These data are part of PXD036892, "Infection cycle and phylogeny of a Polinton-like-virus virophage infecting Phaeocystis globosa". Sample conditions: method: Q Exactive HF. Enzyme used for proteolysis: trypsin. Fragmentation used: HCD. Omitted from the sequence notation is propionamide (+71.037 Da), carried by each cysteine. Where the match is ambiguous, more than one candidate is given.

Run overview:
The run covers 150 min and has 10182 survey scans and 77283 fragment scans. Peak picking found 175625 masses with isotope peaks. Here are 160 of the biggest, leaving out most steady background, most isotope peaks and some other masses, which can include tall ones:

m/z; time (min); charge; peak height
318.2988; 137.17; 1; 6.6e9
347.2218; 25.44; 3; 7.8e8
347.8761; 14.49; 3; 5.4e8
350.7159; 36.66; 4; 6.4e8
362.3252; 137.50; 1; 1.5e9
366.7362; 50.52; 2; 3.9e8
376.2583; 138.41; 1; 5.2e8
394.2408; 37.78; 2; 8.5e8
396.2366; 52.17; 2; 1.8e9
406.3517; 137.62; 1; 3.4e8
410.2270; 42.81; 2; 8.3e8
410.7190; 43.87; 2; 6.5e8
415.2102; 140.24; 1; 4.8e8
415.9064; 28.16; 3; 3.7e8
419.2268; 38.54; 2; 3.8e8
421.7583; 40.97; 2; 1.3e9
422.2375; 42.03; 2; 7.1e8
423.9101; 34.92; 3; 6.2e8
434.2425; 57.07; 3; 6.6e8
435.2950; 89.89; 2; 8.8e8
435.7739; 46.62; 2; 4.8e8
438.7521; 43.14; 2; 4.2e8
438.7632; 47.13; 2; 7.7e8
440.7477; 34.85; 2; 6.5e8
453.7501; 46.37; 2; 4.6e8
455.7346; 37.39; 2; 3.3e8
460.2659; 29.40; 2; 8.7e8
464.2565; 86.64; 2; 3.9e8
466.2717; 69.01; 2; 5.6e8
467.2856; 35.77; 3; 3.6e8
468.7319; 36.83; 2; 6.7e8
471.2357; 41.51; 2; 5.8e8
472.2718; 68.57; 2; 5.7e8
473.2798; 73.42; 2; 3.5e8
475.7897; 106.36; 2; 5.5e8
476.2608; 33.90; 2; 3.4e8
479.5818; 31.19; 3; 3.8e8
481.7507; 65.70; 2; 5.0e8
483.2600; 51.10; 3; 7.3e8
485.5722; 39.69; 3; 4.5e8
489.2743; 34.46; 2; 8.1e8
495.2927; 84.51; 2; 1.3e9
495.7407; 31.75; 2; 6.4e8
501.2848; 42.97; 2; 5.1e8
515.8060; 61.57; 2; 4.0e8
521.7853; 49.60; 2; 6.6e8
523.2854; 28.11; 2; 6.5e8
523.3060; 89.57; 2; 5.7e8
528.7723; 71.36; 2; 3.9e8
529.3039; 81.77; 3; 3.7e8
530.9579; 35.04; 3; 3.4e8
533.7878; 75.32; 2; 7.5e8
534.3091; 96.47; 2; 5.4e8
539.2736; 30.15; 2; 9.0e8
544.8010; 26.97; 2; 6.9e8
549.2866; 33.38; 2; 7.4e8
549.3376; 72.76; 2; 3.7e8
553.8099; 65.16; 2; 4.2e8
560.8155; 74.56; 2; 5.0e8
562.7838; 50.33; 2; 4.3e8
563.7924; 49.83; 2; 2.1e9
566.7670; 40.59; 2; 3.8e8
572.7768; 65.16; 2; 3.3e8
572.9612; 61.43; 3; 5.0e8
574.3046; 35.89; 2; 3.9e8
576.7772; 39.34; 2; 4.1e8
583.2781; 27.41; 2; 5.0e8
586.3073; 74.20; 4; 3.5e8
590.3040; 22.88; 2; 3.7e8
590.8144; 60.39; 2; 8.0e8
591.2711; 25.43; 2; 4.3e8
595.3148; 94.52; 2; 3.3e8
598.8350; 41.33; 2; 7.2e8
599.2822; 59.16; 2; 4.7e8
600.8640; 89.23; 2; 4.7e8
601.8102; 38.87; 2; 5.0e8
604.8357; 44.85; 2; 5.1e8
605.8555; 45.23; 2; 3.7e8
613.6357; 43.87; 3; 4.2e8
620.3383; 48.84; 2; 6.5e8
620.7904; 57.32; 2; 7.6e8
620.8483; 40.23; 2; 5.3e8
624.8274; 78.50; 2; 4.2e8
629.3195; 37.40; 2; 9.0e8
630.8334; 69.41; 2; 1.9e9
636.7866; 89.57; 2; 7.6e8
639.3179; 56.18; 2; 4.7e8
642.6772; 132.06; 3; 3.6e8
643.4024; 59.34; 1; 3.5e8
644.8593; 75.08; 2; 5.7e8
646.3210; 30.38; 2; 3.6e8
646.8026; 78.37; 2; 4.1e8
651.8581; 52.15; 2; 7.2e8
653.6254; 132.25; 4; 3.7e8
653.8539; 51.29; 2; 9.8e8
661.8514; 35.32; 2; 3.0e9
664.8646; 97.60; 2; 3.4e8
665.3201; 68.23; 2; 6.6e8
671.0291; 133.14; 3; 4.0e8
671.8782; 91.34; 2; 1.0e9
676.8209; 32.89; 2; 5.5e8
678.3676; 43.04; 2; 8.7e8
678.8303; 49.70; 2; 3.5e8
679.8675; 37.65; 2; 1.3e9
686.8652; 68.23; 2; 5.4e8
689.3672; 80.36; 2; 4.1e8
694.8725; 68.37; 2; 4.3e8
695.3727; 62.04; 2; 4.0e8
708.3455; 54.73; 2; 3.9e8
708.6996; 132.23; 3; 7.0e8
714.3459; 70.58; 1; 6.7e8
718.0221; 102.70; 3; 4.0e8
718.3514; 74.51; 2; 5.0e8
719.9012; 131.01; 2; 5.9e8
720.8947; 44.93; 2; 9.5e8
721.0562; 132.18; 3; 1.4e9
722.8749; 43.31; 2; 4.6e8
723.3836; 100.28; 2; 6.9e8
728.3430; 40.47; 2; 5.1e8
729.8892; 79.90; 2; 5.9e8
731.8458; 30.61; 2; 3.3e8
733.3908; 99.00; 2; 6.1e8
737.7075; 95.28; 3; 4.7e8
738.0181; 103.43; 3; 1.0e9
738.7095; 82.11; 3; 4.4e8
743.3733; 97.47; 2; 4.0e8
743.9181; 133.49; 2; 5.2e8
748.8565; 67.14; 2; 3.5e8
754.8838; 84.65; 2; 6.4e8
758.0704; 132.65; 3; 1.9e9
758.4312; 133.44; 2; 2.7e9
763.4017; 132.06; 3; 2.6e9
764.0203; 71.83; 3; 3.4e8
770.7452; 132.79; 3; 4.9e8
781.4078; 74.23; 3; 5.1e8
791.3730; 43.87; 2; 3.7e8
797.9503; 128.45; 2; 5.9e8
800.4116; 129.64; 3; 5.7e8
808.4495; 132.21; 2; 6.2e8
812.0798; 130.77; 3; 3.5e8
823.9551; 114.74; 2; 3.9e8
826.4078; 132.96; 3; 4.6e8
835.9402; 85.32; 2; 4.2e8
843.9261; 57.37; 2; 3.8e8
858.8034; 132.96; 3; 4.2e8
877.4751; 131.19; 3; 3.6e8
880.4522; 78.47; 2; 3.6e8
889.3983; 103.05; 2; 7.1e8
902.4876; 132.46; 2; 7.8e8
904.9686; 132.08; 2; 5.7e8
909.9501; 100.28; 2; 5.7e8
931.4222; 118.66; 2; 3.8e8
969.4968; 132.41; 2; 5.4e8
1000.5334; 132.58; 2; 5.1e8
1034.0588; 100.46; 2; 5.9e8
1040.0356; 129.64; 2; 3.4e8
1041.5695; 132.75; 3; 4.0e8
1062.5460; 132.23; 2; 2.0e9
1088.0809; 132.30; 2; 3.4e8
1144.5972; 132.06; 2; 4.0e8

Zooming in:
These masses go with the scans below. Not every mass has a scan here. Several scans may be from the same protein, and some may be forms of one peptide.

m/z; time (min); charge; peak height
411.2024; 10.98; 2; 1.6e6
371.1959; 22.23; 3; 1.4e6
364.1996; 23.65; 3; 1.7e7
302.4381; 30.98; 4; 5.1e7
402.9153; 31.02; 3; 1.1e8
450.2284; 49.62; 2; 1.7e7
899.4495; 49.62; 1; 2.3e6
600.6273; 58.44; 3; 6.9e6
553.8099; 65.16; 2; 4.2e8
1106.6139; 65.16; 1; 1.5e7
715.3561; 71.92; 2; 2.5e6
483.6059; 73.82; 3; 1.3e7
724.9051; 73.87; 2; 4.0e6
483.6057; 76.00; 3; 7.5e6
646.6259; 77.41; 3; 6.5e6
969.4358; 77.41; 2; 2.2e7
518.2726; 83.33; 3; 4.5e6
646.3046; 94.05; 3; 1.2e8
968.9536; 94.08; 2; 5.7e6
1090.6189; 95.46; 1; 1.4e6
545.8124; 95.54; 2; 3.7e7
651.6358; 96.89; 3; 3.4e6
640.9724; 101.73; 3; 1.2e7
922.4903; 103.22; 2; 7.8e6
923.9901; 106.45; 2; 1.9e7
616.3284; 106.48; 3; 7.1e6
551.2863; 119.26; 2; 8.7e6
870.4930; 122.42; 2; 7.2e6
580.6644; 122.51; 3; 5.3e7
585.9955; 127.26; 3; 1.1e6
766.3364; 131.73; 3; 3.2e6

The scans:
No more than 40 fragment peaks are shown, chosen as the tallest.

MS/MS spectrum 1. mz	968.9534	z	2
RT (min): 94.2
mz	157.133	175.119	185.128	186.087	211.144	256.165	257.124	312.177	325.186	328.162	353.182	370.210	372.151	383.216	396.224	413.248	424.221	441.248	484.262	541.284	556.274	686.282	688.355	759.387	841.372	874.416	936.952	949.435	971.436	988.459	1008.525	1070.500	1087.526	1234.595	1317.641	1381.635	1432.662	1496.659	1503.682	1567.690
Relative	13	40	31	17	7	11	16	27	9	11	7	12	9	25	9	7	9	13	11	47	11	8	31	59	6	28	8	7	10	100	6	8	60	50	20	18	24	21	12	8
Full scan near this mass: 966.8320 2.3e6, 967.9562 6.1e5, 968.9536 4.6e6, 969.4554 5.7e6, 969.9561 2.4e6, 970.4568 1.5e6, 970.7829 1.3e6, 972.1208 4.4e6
ID: LAANADM[+15.9949]FVNDAFGTAHR, near certain, 99%
Interpreted peaks:
988.459  y9
1087.526  y10
759.387  y7
1234.595  y11
541.284  y5
175.119  y1
185.128  b2
688.355  y6
874.416  y8
312.177  y2
383.216  y3
1432.662  y13-CH4SO
1496.659  y13
1317.641  y12-CH4SO
1381.635  y12
186.087  AN internal
257.124  AAN internal
441.248  b5
157.133  a2
370.210  b4
556.274  b6
256.165  b3
328.162  AANA internal
484.262  y4
971.436  y9-NH3
372.151  ANAD internal
424.221  b5-NH3
686.282  b7-NH3
936.952  precursor-CH4SO++
1567.690  y14
1070.500  y10-NH3
413.248  a5
949.435  b9
353.182  b4-NH3
841.372  y15++

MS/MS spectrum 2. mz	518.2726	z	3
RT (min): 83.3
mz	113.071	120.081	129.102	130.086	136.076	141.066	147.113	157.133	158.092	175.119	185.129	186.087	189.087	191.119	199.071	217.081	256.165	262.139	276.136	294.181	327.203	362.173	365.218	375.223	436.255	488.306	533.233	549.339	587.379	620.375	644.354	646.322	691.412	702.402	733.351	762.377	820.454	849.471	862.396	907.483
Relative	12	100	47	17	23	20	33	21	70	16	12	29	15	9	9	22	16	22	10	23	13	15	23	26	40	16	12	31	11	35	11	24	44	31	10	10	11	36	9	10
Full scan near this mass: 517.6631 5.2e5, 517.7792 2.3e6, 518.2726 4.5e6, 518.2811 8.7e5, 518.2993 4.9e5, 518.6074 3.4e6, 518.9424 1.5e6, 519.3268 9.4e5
ID: unidentified

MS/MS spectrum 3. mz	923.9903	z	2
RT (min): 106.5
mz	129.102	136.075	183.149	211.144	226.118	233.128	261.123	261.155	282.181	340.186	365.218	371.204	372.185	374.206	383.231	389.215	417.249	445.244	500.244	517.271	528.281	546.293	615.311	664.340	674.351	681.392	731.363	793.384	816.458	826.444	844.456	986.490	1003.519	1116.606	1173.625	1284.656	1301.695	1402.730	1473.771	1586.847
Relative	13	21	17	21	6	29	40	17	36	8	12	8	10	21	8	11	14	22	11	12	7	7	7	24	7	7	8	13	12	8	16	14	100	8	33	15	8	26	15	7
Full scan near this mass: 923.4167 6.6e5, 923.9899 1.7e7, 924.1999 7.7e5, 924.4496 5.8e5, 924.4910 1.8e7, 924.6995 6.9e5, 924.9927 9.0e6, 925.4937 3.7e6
ID: YPLATQGLPLEFQQNK, near certain, 99%
Interpreted peaks:
1003.519  y8
261.123  b2
282.181  PLA internal
1173.625  y10
233.128  a2
1402.730  y12
664.340  y5
445.244  b4
211.144  PL internal
136.075  Y immonium
374.206  b3
183.149  PL-CO internal
261.155  y2
844.456  b8
1473.771  y13
1284.656  y11-NH3
986.490  y8-NH3
417.249  a4
129.102  y1-H2O
793.384  y6
517.271  y4
816.458  a8
389.215  y3
500.244  y4-NH3
372.185  y3-NH3
340.186  PLE internal
383.231  PLAT internal
826.444  b8-H2O
371.204  y3-H2O
1116.606  y9
1301.695  y11
731.363  b7
674.351  b6
546.293  b5
615.311  PLEFQ internal
528.281  b5-H2O

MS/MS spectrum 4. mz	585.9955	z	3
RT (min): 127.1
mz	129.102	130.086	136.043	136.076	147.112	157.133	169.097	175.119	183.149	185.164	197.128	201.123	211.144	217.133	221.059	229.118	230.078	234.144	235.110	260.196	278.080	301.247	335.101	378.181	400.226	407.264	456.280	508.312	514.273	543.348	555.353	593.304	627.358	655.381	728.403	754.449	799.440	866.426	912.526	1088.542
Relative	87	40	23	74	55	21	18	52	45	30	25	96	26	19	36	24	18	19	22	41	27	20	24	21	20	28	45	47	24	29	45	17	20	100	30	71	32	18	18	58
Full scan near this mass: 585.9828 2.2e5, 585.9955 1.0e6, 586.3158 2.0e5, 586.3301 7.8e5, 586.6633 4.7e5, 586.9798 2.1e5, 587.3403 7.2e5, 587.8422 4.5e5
ID: VDKIVIGGGM[+31.9898]VFTFLK, very likely, 85%
Interpreted peaks:
655.381  y5
129.102  y1-H2O
754.449  y6
1088.542  y10
147.112  y1
508.312  y4
456.280  b4
555.353  b5
260.196  y2
130.086  y1-NH3
407.264  y3
278.080  GGM[+31.9898] internal
335.101  GGGM[+31.9898] internal

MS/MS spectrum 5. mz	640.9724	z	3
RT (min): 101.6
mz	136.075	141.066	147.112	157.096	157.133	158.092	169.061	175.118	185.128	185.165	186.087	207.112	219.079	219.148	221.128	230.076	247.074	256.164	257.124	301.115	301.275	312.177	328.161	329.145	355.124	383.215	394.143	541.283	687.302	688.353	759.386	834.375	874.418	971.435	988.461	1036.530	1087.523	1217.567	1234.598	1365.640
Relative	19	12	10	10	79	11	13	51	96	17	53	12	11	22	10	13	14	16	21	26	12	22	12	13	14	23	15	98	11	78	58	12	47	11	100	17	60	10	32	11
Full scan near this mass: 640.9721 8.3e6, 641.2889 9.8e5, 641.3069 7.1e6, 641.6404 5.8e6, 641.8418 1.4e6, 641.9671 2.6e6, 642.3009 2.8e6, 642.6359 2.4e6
Against scan 1, the neutral mass is about 16.00 Da lighter. Recurring here: scan 1's y3, y5, y6, y7, y8, y9, y10 and y11. Moved by the same mass: that scan's y12 to 1365.640.
ID: LAANADMFVNDAFGTAHR, near certain, 99%
Interpreted peaks:
988.461  y9
541.283  y5
185.128  b2
157.133  a2
688.353  y6
1087.523  y10
759.386  y7
186.087  AN internal
175.118  y1
874.418  y8
1234.598  y11
301.115  NAD internal
383.215  y3
312.177  y2
257.124  AAN internal
256.164  b3
394.143  DMF internal
247.074  DM internal
230.076  ND internal
329.145  VND internal
834.375  b8
328.161  AANA internal
971.435  y9-NH3
219.079  DM-CO internal
158.092  y1-NH3
687.302  b7
1365.640  y12
1217.567  y11-NH3

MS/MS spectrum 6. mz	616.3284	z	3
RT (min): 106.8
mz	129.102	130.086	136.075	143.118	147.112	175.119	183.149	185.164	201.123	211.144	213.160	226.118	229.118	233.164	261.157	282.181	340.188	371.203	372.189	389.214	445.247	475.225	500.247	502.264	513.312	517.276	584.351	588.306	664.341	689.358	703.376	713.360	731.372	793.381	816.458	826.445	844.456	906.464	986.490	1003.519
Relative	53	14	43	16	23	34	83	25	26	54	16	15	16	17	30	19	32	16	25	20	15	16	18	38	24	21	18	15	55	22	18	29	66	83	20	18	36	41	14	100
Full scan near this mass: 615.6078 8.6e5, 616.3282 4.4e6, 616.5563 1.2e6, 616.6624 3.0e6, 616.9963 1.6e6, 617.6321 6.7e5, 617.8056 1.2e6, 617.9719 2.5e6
Same neutral mass as scan 3, at another charge and at about the same time. The peaks in common include scan 3's b7, b8, y2, y3, y4, y5, y6 and y8.
ID: YPLATQGLPLEFQQNK, near certain, 99%
Interpreted peaks:
1003.519  y8
183.149  PL-CO internal
793.381  y6
731.372  b7
664.341  y5
211.144  PL internal
129.102  y1-H2O
136.075  Y immonium
906.464  y7
502.264  y8++
844.456  b8
340.188  PLE internal
261.157  y2
713.360  b7-H2O
372.189  y3-NH3
147.112  y1
517.276  y4
389.214  y3
816.458  a8
282.181  PLA internal
703.376  a7
500.247  y4-NH3
826.445  b8-H2O
371.203  y3-H2O
445.247  b4
986.490  y8-NH3
130.086  y1-NH3

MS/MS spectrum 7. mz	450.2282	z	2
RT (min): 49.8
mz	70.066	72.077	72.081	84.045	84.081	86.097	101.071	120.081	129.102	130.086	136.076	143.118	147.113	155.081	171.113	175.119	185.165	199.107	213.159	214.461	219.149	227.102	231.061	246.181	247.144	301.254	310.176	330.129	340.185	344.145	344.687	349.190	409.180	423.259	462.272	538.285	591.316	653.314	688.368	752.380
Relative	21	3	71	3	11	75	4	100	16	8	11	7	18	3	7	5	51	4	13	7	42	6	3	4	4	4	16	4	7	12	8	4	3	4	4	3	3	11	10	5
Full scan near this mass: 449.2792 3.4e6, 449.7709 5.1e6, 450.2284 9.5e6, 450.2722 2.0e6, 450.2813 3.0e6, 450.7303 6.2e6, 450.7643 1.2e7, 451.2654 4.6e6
ID: FVDDLYK, near certain, 99%
Interpreted peaks:
120.081  F immonium
86.097  L/I immonium
72.081  V immonium
219.149  a2
147.113  y1
310.176  y2
129.102  y1-H2O
344.145  DDL internal
653.314  y5
84.081  K-NH3 immonium
136.076  Y immonium
130.086  y1-NH3
752.380  y6
247.144  b2
423.259  y3
330.129  VDD internal
538.285  y4
231.061  DD internal

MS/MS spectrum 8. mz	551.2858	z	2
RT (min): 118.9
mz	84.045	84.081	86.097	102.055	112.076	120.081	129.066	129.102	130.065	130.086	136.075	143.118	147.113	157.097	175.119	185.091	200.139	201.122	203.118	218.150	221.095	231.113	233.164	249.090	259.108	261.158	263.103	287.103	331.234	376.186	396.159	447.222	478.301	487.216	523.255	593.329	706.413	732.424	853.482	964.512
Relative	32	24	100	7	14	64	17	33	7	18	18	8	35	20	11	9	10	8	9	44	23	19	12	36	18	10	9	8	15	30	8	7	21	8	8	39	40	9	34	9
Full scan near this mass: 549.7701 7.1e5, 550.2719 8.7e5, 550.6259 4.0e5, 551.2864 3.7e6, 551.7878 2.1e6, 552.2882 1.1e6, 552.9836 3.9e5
ID: M[+15.9949]TFLDFIAK, near certain, 99%
Interpreted peaks:
86.097  L/I immonium
120.081  F immonium
218.150  y2
706.413  y6
593.329  y5
249.090  b2
147.113  y1
853.482  y7
129.102  y1-H2O
376.186  FLD internal
84.081  K-NH3 immonium
221.095  a2
478.301  y4
130.086  y1-NH3
331.234  y3
233.164  FL-CO internal
200.139  y2-H2O
261.158  FL internal
263.103  DF internal
185.091  b2-CH4SO
201.122  y2-NH3
523.255  FLDF internal
396.159  b3
447.222  DFIA internal

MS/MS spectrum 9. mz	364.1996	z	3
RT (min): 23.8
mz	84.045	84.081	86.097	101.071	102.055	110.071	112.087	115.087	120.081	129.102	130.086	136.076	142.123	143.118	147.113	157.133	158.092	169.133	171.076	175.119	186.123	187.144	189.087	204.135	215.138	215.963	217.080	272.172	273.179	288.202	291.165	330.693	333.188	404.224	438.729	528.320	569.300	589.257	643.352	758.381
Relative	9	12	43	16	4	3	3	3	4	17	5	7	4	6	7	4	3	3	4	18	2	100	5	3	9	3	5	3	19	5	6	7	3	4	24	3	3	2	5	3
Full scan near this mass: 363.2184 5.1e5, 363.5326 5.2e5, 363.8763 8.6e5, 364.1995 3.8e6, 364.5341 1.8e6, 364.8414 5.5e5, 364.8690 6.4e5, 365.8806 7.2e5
ID: TITDDTRIR, near certain, 99%
Interpreted peaks:
187.144  a2
86.097  L/I immonium
438.729  y7++
273.179  y4++
175.119  y1
215.138  b2
330.693  y5++
217.080  TD internal
288.202  y2
643.352  y5-NH3
189.087  TD-CO internal
758.381  y6-NH3
112.087  R-NH3 immonium
528.320  y4-NH3
158.092  y1-NH3

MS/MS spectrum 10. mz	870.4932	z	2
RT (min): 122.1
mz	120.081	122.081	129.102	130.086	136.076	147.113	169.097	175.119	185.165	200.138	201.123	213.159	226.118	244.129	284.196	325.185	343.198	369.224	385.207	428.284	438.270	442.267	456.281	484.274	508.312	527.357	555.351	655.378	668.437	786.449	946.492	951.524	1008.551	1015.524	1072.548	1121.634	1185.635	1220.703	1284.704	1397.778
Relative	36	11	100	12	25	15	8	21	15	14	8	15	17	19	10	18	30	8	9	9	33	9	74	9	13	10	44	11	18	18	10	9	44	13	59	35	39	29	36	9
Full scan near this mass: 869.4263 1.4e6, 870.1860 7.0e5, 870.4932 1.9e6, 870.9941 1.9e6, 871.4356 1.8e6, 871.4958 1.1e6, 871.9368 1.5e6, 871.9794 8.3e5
Relative to scan 4, this peptide measures about 15.99 Da lighter. The peaks in common include scan 4's b4, b5, y1, y4 and y5. Shifted by that mass: scan 4's y10 to 1072.548.
ID: VDKIVIGGGM[+15.9949]VFTFLK, near certain, 99%
Interpreted peaks:
129.102  y1-H2O
456.281  b4
1072.548  y10
1008.551  y10-CH4SO
555.351  b5
1185.635  y11
1284.704  y12
120.081  F immonium
1121.634  y11-CH4SO
438.270  b4-H2O
343.198  b3
1220.703  y12-CH4SO
244.129  DK internal
325.185  b3-H2O
668.437  b6
147.113  y1
213.159  IV internal
185.165  IV-CO internal
508.312  y4
1015.524  y9
130.086  y1-NH3
655.378  y5
527.357  a5
951.524  y9-CH4SO
1397.778  y13
428.284  a4

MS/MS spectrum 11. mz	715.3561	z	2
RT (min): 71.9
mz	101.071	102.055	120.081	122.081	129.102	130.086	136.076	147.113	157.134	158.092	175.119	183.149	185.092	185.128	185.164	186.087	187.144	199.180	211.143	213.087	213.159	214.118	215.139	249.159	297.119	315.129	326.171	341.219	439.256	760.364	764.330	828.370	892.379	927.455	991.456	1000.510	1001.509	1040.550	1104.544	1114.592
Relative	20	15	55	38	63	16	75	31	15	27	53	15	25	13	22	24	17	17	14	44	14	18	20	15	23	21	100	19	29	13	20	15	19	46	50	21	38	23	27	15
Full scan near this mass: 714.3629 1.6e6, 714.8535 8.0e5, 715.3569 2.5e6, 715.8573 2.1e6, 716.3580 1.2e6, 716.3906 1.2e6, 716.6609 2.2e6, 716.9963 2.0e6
ID: not identified

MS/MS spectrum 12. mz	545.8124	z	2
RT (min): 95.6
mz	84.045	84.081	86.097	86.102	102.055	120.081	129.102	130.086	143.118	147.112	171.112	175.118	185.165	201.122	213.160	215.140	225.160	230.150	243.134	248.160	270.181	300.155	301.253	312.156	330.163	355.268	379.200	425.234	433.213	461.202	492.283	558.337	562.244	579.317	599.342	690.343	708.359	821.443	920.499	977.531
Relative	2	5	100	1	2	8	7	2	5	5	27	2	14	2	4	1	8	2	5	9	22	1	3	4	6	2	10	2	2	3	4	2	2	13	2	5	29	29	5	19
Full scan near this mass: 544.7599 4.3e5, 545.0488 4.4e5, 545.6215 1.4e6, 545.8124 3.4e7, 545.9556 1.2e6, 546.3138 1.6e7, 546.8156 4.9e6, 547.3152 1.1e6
ID: IGVIESLMTK, near certain, 99%
Interpreted peaks:
86.097  L/I immonium
708.359  y6
821.443  y7
171.112  b2
270.181  b3
977.531  y9
185.165  VI-CO internal
579.317  y5
379.200  y3
248.160  y2
129.102  y1-H2O
330.163  IES internal
143.118  a2
243.134  IE internal
690.343  y6-H2O
84.081  K-NH3 immonium
147.112  y1
492.283  y4
213.160  VI internal
312.156  IES-H2O internal
130.086  y1-NH3
230.150  y2-H2O
599.342  b6
201.122  SL internal
433.213  SLMT internal
102.055  E immonium
84.045  E-H2O immonium
215.140  IE-CO internal

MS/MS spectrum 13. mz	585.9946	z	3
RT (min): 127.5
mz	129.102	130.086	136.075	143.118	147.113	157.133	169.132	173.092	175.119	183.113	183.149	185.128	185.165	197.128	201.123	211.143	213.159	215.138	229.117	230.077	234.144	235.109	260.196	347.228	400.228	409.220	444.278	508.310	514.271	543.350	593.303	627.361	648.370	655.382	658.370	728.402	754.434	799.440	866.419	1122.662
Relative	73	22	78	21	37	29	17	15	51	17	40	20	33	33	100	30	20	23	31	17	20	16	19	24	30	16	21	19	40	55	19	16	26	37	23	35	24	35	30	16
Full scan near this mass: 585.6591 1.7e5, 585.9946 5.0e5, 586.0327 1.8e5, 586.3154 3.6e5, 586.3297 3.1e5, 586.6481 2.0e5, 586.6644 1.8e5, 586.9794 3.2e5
ID: VDKIVIGGGM[+31.9898]VFTFLK, long shot, 35%
Interpreted peaks:
129.102  y1-H2O
147.113  y1
655.382  y5
130.086  y1-NH3
508.310  y4
260.196  y2

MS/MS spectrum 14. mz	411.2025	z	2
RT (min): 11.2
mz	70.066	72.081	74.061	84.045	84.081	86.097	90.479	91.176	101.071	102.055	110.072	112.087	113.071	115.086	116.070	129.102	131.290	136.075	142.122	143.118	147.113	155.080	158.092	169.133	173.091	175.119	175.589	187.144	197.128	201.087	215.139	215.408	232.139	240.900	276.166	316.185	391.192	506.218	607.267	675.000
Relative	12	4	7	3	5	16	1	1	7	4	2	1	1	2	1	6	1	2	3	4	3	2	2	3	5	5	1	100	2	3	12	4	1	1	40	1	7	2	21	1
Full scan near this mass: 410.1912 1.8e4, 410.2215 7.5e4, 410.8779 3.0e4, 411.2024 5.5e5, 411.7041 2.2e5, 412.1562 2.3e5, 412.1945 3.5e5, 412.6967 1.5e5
ID: TITDDTR, near certain, 99%
Interpreted peaks:
187.144  a2
276.166  y2
607.267  y5
86.097  L/I immonium
215.139  b2
74.061  a1
391.192  y3
175.119  y1
158.092  y1-NH3
506.218  y4
197.128  b2-H2O
112.087  R-NH3 immonium
316.185  b3

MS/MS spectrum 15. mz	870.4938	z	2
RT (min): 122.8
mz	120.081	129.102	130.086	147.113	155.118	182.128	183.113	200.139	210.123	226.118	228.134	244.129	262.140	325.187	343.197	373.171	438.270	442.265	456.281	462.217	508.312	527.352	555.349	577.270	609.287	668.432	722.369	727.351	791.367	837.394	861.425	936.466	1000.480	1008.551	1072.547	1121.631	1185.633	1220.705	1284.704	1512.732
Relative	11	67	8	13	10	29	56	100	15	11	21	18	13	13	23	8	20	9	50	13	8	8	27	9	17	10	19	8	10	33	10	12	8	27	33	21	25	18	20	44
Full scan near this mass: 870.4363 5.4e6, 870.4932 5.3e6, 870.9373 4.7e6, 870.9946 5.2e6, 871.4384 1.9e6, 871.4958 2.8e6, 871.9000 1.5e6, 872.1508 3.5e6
The same precursor as scan 10. Recurring here: scan 10's b4, b5, b6, y1, y4, y10, y11 and y12.
ID: VDKIVIGGGM[+15.9949]VFTFLK, very likely, 90%
Interpreted peaks:
129.102  y1-H2O
456.281  b4
1072.547  y10
555.349  b5
1008.551  y10-CH4SO
1185.633  y11
343.197  b3
1121.631  y11-CH4SO
228.134  IGG internal
1284.704  y12
438.270  b4-H2O
1220.705  y12-CH4SO
147.113  y1
325.187  b3-H2O
120.081  F immonium
668.432  b6
130.086  y1-NH3
527.352  a5
508.312  y4

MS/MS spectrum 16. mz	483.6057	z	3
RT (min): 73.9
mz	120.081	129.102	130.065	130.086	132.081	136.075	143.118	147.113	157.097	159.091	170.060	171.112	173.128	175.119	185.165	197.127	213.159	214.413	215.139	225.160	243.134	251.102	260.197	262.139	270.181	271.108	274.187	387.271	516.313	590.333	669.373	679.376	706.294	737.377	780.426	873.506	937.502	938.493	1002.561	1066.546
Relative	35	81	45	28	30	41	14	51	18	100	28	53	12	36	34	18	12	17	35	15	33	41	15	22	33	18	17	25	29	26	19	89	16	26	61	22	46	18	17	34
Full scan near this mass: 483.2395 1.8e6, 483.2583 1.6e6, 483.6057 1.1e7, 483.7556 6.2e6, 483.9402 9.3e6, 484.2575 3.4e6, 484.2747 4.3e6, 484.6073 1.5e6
Compared with scan 12, this peptide measures about 358.19 Da heavier. The peaks in common include scan 12's b2, b3 and y1. Shifted by that mass: that scan's y3 to 737.377 (y6 here), y5 to 937.502 (y8 here), y6 to 1066.546 (y9 here).
ID: IGVIESLM[+15.9949]TKVDK, near certain, 99%
Interpreted peaks:
129.102  y1-H2O
171.112  b2
147.113  y1
937.502  y8
1066.546  y9
270.181  b3
130.086  y1-NH3
737.377  y6
262.139  y2
873.506  y8-CH4SO
143.118  a2

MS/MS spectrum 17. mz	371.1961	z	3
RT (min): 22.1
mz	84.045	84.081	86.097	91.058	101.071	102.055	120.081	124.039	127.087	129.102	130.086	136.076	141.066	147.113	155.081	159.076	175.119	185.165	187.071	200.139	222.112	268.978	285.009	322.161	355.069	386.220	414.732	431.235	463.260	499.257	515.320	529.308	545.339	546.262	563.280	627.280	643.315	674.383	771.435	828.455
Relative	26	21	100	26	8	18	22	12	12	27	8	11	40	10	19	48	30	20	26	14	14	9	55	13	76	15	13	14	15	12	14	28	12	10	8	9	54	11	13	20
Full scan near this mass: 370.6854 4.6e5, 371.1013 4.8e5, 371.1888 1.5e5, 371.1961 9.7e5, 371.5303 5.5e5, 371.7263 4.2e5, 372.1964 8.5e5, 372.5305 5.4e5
ID: GEPGPEELKR, near certain, 99%
Interpreted peaks:
86.097  L/I immonium
159.076  a2
175.119  y1
84.045  E-H2O immonium
187.071  b2
84.081  K-NH3 immonium
828.455  y7
102.055  E immonium
463.260  y8++
386.220  y6++
200.139  y3-NH3++
414.732  y7++
771.435  y6
545.339  y4
674.383  y5

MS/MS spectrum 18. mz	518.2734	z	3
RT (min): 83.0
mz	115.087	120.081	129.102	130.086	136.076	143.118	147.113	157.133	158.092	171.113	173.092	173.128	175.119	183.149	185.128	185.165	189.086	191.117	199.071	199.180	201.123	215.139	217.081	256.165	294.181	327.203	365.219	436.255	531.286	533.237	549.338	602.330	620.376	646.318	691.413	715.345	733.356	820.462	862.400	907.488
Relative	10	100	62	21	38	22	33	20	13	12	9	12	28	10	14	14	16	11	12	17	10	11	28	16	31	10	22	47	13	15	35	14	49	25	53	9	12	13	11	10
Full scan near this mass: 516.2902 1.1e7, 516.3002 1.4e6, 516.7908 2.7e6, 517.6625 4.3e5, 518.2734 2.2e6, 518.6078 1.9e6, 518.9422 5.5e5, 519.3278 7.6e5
ID: no reliable match

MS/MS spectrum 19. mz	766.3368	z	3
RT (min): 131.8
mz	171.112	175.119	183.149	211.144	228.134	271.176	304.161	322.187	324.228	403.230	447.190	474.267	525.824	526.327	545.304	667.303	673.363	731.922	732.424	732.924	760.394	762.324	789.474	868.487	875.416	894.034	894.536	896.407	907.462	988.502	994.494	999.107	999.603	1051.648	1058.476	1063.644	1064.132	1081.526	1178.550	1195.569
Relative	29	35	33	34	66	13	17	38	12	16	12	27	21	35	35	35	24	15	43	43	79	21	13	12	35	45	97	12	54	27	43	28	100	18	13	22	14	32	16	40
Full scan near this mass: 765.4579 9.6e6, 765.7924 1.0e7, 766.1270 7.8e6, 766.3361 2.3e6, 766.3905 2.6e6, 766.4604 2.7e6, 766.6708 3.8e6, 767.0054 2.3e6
ID: TTGDLM[+15.9949]ALM[+15.9949]SDAYEVTEDFR, toss-up, 60%
Interpreted peaks:
322.187  y2
175.119  y1
667.303  y5
1058.476  y8
Likely interfering peptide: AVEM[+15.9949]LSDILLNSSFSQAAVER (3+, m/z 766.06): b2 171.112, y2 304.161, y3 403.230, b4 447.190, y4 474.267, y5 545.304, y6 673.363, y7 760.394, b8 875.416, y8 907.462, b9 988.502, y9 994.494, y10 1081.526, y11 1195.569

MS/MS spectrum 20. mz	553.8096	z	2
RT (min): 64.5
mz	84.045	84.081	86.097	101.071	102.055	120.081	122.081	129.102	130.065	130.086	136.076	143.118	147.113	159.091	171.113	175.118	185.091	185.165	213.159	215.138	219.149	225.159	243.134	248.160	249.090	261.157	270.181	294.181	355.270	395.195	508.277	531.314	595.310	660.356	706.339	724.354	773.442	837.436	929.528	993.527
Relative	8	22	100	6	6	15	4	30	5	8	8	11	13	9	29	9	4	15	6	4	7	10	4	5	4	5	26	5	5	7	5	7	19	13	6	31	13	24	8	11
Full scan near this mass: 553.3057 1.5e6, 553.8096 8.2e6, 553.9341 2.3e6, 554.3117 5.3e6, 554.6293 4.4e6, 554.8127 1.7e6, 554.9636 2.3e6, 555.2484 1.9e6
Compared with scan 12, this peptide measures about 15.99 Da heavier. The peaks in common include that scan's b2, b3, y1 and y2. Shifted by that mass: scan 12's y3 to 395.195, y4 to 508.277, y5 to 595.310, y6 to 724.354, y7 to 837.436.
ID: IGVIESLM[+15.9949]TK, near certain, 99%
Interpreted peaks:
86.097  L/I immonium
724.354  y6
129.102  y1-H2O
171.113  b2
270.181  b3
837.436  y7
84.081  K-NH3 immonium
595.310  y5
185.165  VI-CO internal
660.356  y6-CH4SO
147.113  y1
773.442  y7-CH4SO
993.527  y9
143.118  a2
84.045  E-H2O immonium
130.086  y1-NH3
929.528  y9-CH4SO
395.195  y3
531.314  y5-CH4SO
102.055  E immonium
213.159  VI internal
706.339  y6-H2O
248.160  y2
508.277  y4
249.090  M[+15.9949]T internal
215.138  IE-CO internal
243.134  IE internal

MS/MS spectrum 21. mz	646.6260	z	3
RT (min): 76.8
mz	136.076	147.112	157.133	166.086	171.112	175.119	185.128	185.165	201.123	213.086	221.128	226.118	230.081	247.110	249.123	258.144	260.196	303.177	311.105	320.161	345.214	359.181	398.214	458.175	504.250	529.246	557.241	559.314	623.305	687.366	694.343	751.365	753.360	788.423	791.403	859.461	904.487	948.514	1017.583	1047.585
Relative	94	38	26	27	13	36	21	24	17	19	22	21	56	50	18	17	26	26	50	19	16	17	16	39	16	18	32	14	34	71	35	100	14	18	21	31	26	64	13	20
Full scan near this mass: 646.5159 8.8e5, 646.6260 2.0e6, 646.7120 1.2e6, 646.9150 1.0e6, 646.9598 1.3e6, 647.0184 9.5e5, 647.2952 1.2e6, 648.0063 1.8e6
ID: YM[+15.9949]FVSNSDNLGATM[+15.9949]DLK, near certain, 99%
Interpreted peaks:
751.365  y7
136.076  Y immonium
687.366  y7-CH4SO
311.105  b2
458.175  b3
147.112  y1
694.343  y6
623.305  y5
557.241  b4
260.196  y2
529.246  a4
504.250  y4-H2O

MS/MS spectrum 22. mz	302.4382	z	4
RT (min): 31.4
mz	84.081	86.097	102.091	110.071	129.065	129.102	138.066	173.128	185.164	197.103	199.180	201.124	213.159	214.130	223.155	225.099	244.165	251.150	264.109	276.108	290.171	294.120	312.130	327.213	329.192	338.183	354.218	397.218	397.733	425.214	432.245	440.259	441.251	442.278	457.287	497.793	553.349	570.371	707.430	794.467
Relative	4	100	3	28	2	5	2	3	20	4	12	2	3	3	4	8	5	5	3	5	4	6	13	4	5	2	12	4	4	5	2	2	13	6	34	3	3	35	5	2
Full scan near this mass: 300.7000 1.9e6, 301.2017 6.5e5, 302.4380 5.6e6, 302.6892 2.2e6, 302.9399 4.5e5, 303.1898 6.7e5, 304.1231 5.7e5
ID: no peptide assigned

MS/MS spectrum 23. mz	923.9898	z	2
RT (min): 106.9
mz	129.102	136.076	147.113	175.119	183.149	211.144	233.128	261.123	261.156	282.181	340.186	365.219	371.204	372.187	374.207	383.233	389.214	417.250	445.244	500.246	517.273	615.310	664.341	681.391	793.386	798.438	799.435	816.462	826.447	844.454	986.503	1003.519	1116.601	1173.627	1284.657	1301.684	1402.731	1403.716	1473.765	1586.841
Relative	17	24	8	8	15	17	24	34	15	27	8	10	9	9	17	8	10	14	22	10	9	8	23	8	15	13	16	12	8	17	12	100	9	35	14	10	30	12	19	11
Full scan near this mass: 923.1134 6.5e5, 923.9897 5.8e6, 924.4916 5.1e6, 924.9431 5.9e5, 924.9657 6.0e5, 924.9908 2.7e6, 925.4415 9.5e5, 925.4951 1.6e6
Same precursor as scan 3 and at about the same time. The peaks in common include that scan's y5, y6, y8, y9, y10, y11, y12 and y13.
ID: YPLATQGLPLEFQQNK, near certain, 99%
Interpreted peaks:
1003.519  y8
1173.627  y10
261.123  b2
1402.731  y12
282.181  PLA internal
233.128  a2
136.076  Y immonium
664.341  y5
445.244  b4
1473.765  y13
374.207  b3
844.454  b8
211.144  PL internal
129.102  y1-H2O
793.386  y6
261.156  y2
183.149  PL-CO internal
1284.657  y11-NH3
417.250  a4
816.462  a8
986.503  y8-NH3
500.246  y4-NH3
389.214  y3
1301.684  y11
1116.601  y9
372.187  y3-NH3
371.204  y3-H2O
517.273  y4
340.186  PLE internal
147.113  y1
615.310  PLEFQ internal
826.447  b8-H2O

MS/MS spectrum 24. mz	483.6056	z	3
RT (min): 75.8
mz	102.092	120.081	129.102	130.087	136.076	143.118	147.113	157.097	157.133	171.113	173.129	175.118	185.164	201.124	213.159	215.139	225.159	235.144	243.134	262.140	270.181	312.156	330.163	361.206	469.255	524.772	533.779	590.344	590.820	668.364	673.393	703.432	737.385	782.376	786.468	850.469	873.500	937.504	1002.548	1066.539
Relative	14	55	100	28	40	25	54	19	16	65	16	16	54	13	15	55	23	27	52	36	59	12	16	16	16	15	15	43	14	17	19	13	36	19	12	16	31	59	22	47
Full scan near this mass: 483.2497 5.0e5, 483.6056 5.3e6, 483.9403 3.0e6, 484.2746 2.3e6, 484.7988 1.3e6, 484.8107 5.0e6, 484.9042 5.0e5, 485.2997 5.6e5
Same precursor as scan 16, but 2 min later. Recurring here: scan 16's b2, b3, y1, y2, y6, y8 and y9.
ID: IGVIESLM[+15.9949]TKVDK, near certain, 99%
Interpreted peaks:
129.102  y1-H2O
171.113  b2
937.504  y8
270.181  b3
215.139  IE-CO internal
185.164  VI-CO internal
147.113  y1
243.134  IE internal
1066.539  y9
590.344  y5
262.140  y2
737.385  y6
873.500  y8-CH4SO
130.087  y1-NH3
143.118  a2
1002.548  y9-CH4SO
157.097  GV internal
668.364  y12++
469.255  y8++
361.206  y3
330.163  IES internal
850.469  y7
173.129  SL-CO internal
524.772  y9-H2O++
213.159  VI internal
533.779  y9++
201.124  SL internal
312.156  IES-H2O internal
786.468  y7-CH4SO

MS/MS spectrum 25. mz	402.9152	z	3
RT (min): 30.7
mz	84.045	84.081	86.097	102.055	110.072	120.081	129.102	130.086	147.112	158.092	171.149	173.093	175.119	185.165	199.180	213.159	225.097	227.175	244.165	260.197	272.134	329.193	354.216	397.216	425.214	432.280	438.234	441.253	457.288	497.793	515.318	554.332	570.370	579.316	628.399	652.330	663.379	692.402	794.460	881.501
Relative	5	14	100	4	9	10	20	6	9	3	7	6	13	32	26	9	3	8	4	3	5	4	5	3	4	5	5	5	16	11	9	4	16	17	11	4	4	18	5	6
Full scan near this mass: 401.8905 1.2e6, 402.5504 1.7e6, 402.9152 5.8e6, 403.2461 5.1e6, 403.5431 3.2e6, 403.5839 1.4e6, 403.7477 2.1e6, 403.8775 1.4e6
ID: unassigned

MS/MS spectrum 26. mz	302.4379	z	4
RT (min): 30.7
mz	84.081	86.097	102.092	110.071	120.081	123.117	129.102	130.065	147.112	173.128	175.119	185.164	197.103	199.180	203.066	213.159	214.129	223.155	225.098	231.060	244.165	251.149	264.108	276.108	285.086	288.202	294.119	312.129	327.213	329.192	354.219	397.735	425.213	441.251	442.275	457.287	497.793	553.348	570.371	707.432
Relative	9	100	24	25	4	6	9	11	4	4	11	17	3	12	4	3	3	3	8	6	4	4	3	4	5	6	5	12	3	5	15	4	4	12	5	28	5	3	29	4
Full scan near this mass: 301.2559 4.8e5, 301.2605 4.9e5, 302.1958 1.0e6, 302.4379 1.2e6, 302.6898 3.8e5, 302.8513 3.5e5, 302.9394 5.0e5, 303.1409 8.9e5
ID: none found

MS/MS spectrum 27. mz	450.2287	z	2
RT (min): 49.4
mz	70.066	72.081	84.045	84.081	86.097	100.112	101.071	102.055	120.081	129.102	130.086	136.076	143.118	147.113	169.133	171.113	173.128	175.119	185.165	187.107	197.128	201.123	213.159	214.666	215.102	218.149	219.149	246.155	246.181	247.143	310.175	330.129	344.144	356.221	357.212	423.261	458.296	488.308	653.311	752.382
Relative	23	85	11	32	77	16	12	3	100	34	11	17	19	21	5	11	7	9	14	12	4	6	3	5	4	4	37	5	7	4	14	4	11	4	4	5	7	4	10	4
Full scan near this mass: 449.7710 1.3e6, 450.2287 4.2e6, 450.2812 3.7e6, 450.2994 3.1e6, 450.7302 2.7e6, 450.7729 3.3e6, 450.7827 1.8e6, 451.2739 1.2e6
Same precursor as scan 7 and at about the same time. Recurring here: scan 7's b2, y1, y2, y3, y5 and y6.
ID: FVDDLYK, near certain, 99%
Interpreted peaks:
120.081  F immonium
72.081  V immonium
86.097  L/I immonium
219.149  a2
129.102  y1-H2O
84.081  K-NH3 immonium
147.113  y1
136.076  Y immonium
310.175  y2
187.107  VD-CO internal
130.086  y1-NH3
344.144  DDL internal
653.311  y5
423.261  y3
752.382  y6
330.129  VDD internal
247.143  b2
215.102  VD internal

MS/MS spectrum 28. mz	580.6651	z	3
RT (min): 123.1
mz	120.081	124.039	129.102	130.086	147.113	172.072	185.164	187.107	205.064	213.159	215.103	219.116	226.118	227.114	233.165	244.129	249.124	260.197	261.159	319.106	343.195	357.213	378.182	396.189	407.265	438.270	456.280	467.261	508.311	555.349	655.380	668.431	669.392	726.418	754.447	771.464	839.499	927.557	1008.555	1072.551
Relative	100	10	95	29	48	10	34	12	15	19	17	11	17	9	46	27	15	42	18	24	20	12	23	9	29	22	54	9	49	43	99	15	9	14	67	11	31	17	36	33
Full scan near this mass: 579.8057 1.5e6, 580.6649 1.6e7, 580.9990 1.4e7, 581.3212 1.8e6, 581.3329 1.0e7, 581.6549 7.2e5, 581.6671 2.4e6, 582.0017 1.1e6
Same neutral mass as scan 15, in a different charge state and at about the same time. Shared peaks include that scan's b3, b4, b5, b6, y1, y4 and y10.
ID: VDKIVIGGGM[+15.9949]VFTFLK, near certain, 99%
Interpreted peaks:
120.081  F immonium
655.380  y5
129.102  y1-H2O
754.447  y6
456.280  b4
508.311  y4
147.113  y1
233.165  FL-CO internal
555.349  b5
260.197  y2
1008.555  y10-CH4SO
185.164  IV-CO internal
1072.551  y10
839.499  b9
130.086  y1-NH3
407.265  y3
244.129  DK internal
319.106  GGGM[+15.9949] internal
378.182  FTF-H2O internal
438.270  b4-H2O
343.195  b3
213.159  IV internal
261.159  FL internal
215.103  b2
205.064  GM[+15.9949] internal
668.431  b6
249.124  FT internal
357.213  DKI internal
187.107  a2
172.072  GGG internal
396.189  FTF internal

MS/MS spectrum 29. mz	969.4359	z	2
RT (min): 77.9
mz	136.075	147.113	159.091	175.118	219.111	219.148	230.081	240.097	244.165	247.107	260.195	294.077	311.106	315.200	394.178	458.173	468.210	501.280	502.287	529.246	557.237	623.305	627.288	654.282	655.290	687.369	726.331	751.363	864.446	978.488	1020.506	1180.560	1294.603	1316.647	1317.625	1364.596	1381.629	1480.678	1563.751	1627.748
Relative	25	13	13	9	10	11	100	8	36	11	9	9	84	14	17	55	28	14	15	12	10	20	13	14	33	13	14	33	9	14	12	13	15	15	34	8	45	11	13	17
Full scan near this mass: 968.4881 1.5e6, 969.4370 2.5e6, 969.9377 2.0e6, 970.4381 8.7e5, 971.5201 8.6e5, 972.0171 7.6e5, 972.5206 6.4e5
The same neutral mass as scan 21, in a different charge state. The peaks in common include scan 21's b2, b3, b4, y1, y2, y5 and y7.
ID: YM[+15.9949]FVSNSDNLGATM[+15.9949]DLK, near certain, 99%
Interpreted peaks:
311.106  b2
458.173  b3
1381.629  y13
1317.625  y13-CH4SO
751.363  y7
136.075  Y immonium
623.305  y5
394.178  b3-CH4SO
1627.748  y15
1294.603  y12
978.488  y9
147.113  y1
1180.560  y11
687.369  y7-CH4SO
1563.751  y15-CH4SO
529.246  a4
1480.678  y14
247.107  b2-CH4SO
557.237  b4
260.195  y2
864.446  y8
1364.596  y13-NH3

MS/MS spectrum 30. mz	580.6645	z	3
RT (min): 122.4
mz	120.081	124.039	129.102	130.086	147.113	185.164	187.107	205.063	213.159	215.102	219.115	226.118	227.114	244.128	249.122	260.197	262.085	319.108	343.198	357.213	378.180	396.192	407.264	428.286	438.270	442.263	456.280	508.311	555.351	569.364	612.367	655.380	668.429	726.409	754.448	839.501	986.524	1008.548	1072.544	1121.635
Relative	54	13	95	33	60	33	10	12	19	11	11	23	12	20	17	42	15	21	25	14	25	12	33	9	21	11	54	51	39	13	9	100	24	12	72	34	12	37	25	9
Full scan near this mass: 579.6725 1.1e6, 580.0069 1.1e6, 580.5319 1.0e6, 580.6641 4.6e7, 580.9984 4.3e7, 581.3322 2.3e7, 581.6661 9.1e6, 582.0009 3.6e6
Same neutral mass as scan 10, in a different charge state and at about the same time. Recurring here: that scan's b3, b4, b5, b6, y1, y4, y5 and y10.
ID: VDKIVIGGGM[+15.9949]VFTFLK, near certain, 99%
Interpreted peaks:
655.380  y5
129.102  y1-H2O
754.448  y6
147.113  y1
456.280  b4
120.081  F immonium
508.311  y4
260.197  y2
555.351  b5
1008.548  y10-CH4SO
839.501  b9
130.086  y1-NH3
407.264  y3
185.164  IV-CO internal
378.180  FTF-H2O internal
1072.544  y10
343.198  b3
668.429  b6
438.270  b4-H2O
319.108  GGGM[+15.9949] internal
244.128  DK internal
213.159  IV internal
249.122  FT internal
262.085  GGM[+15.9949] internal
357.213  DKI internal
396.192  FTF internal
986.524  b10
205.063  GM[+15.9949] internal
215.102  b2
187.107  a2
1121.635  y11-CH4SO
428.286  a4

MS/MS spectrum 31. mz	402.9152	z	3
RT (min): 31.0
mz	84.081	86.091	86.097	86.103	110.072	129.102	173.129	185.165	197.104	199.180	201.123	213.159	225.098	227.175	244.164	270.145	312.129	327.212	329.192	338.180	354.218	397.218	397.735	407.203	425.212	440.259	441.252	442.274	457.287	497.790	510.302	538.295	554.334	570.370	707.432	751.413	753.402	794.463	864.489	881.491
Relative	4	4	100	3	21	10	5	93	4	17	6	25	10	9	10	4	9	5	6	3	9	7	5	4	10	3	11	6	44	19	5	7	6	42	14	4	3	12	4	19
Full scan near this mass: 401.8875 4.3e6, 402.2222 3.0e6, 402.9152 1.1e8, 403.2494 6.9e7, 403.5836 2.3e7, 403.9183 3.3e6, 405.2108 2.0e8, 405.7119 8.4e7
ID: unknown

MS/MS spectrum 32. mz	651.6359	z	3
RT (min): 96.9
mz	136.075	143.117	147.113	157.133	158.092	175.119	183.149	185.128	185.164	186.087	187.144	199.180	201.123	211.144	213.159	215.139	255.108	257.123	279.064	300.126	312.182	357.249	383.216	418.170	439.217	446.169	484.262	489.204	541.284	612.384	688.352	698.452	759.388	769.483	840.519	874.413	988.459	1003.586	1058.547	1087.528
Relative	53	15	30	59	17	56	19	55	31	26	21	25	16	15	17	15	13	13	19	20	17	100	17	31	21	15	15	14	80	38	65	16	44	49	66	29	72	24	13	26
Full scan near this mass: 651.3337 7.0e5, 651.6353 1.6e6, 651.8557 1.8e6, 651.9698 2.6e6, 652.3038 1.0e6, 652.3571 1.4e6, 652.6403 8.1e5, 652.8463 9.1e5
Compared with scan 5, this peptide measures about 31.99 Da heavier. Shared peaks include that scan's y1, y3, y5, y6, y7, y8, y9 and y10.
ID: LAANADM[+31.9898]FVNDAFGTAHR, very likely, 85%
Interpreted peaks:
541.284  y5
988.459  y9
688.352  y6
157.133  a2
175.119  y1
185.128  b2
759.388  y7
874.413  y8
186.087  AN internal
1087.528  y10
279.064  DM[+31.9898] internal
383.216  y3
158.092  y1-NH3
484.262  y4
257.123  AAN internal

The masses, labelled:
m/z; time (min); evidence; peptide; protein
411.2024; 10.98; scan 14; TITDDTR; Phosphoglycerate kinase (A0A7S0F4H3)
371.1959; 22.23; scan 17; GEPGPEELKR; Uncharacterized protein (A0A7S0EKH8)
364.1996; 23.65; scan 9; TITDDTRIR; Phosphoglycerate kinase (A0A7S0F4H3)
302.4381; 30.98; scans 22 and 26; unassigned; -
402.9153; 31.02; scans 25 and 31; unassigned; -
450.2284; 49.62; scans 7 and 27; FVDDLYK; UTP--glucose-1-phosphate uridylyltransferase (A0A7S0EGG7)
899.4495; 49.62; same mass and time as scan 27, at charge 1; FVDDLYK; UTP--glucose-1-phosphate uridylyltransferase (A0A7S0EGG7)
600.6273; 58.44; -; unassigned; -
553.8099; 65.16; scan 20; IGVIESLM[+15.9949]TK; Phosphoglycerate kinase (A0A7S0F4H3)
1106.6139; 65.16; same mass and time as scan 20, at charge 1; IGVIESLM[+15.9949]TK; Phosphoglycerate kinase (A0A7S0F4H3)
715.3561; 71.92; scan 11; unassigned; -
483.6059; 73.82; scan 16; IGVIESLM[+15.9949]TKVDK; Phosphoglycerate kinase (A0A7S0F4H3)
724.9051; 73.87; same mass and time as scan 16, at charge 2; IGVIESLM[+15.9949]TKVDK; Phosphoglycerate kinase (A0A7S0F4H3)
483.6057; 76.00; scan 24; IGVIESLM[+15.9949]TKVDK; Phosphoglycerate kinase (A0A7S0F4H3)
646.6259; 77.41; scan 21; YM[+15.9949]FVSNSDNLGATM[+15.9949]DLK; UTP--glucose-1-phosphate uridylyltransferase (A0A7S0EGG7)
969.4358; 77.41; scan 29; YM[+15.9949]FVSNSDNLGATM[+15.9949]DLK; UTP--glucose-1-phosphate uridylyltransferase (A0A7S0EGG7)
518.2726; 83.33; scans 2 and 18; unassigned; -
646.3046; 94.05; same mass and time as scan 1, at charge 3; LAANADM[+15.9949]FVNDAFGTAHR; Phosphoglycerate kinase (A0A7S0F4H3)
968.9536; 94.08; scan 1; LAANADM[+15.9949]FVNDAFGTAHR; Phosphoglycerate kinase (A0A7S0F4H3)
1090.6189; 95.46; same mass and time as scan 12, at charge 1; IGVIESLMTK; Phosphoglycerate kinase (A0A7S0F4H3)
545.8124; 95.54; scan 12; IGVIESLMTK; Phosphoglycerate kinase (A0A7S0F4H3)
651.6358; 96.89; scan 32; LAANADM[+31.9898]FVNDAFGTAHR; Phosphoglycerate kinase (A0A7S0F4H3)
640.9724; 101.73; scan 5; LAANADMFVNDAFGTAHR; Phosphoglycerate kinase (A0A7S0F4H3)
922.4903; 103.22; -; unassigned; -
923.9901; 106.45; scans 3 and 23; YPLATQGLPLEFQQNK; UTP--glucose-1-phosphate uridylyltransferase (A0A7S0EGG7)
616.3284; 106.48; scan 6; YPLATQGLPLEFQQNK; UTP--glucose-1-phosphate uridylyltransferase (A0A7S0EGG7)
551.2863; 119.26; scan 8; M[+15.9949]TFLDFIAK; UTP--glucose-1-phosphate uridylyltransferase (A0A7S0EGG7)
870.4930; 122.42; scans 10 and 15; VDKIVIGGGM[+15.9949]VFTFLK; Phosphoglycerate kinase (A0A7S0F4H3)
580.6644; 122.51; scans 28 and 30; VDKIVIGGGM[+15.9949]VFTFLK; Phosphoglycerate kinase (A0A7S0F4H3)
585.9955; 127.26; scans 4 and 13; VDKIVIGGGM[+31.9898]VFTFLK; Phosphoglycerate kinase (A0A7S0F4H3)
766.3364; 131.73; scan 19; TTGDLM[+15.9949]ALM[+15.9949]SDAYEVTEDFR (uncertain); UTP--glucose-1-phosphate uridylyltransferase (A0A7S0EGG7), if the peptide is right

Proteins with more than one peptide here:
- Scans 1, 4, 5, 9, 10, 12, 14, 15, 16, 20, 24, 28, 30 and 32: 6 peptides of Phosphoglycerate kinase (PANT1444_LOCUS16923, A0A7S0F4H3, Phaeocystis antarctica). These scans cover residues 68-76, 172-189 and 241-266 of its 436 residues. Scan 13 may belong here too.
- Scans 3, 6, 7, 8, 21, 23, 27 and 29: 4 peptides of UTP--glucose-1-phosphate uridylyltransferase (PANT1444_LOCUS7698, A0A7S0EGG7, Phaeocystis antarctica). These scans cover residues 110-118, 152-167, 217-233 and 414-420 of its 478 residues. Scan 19 may belong here too.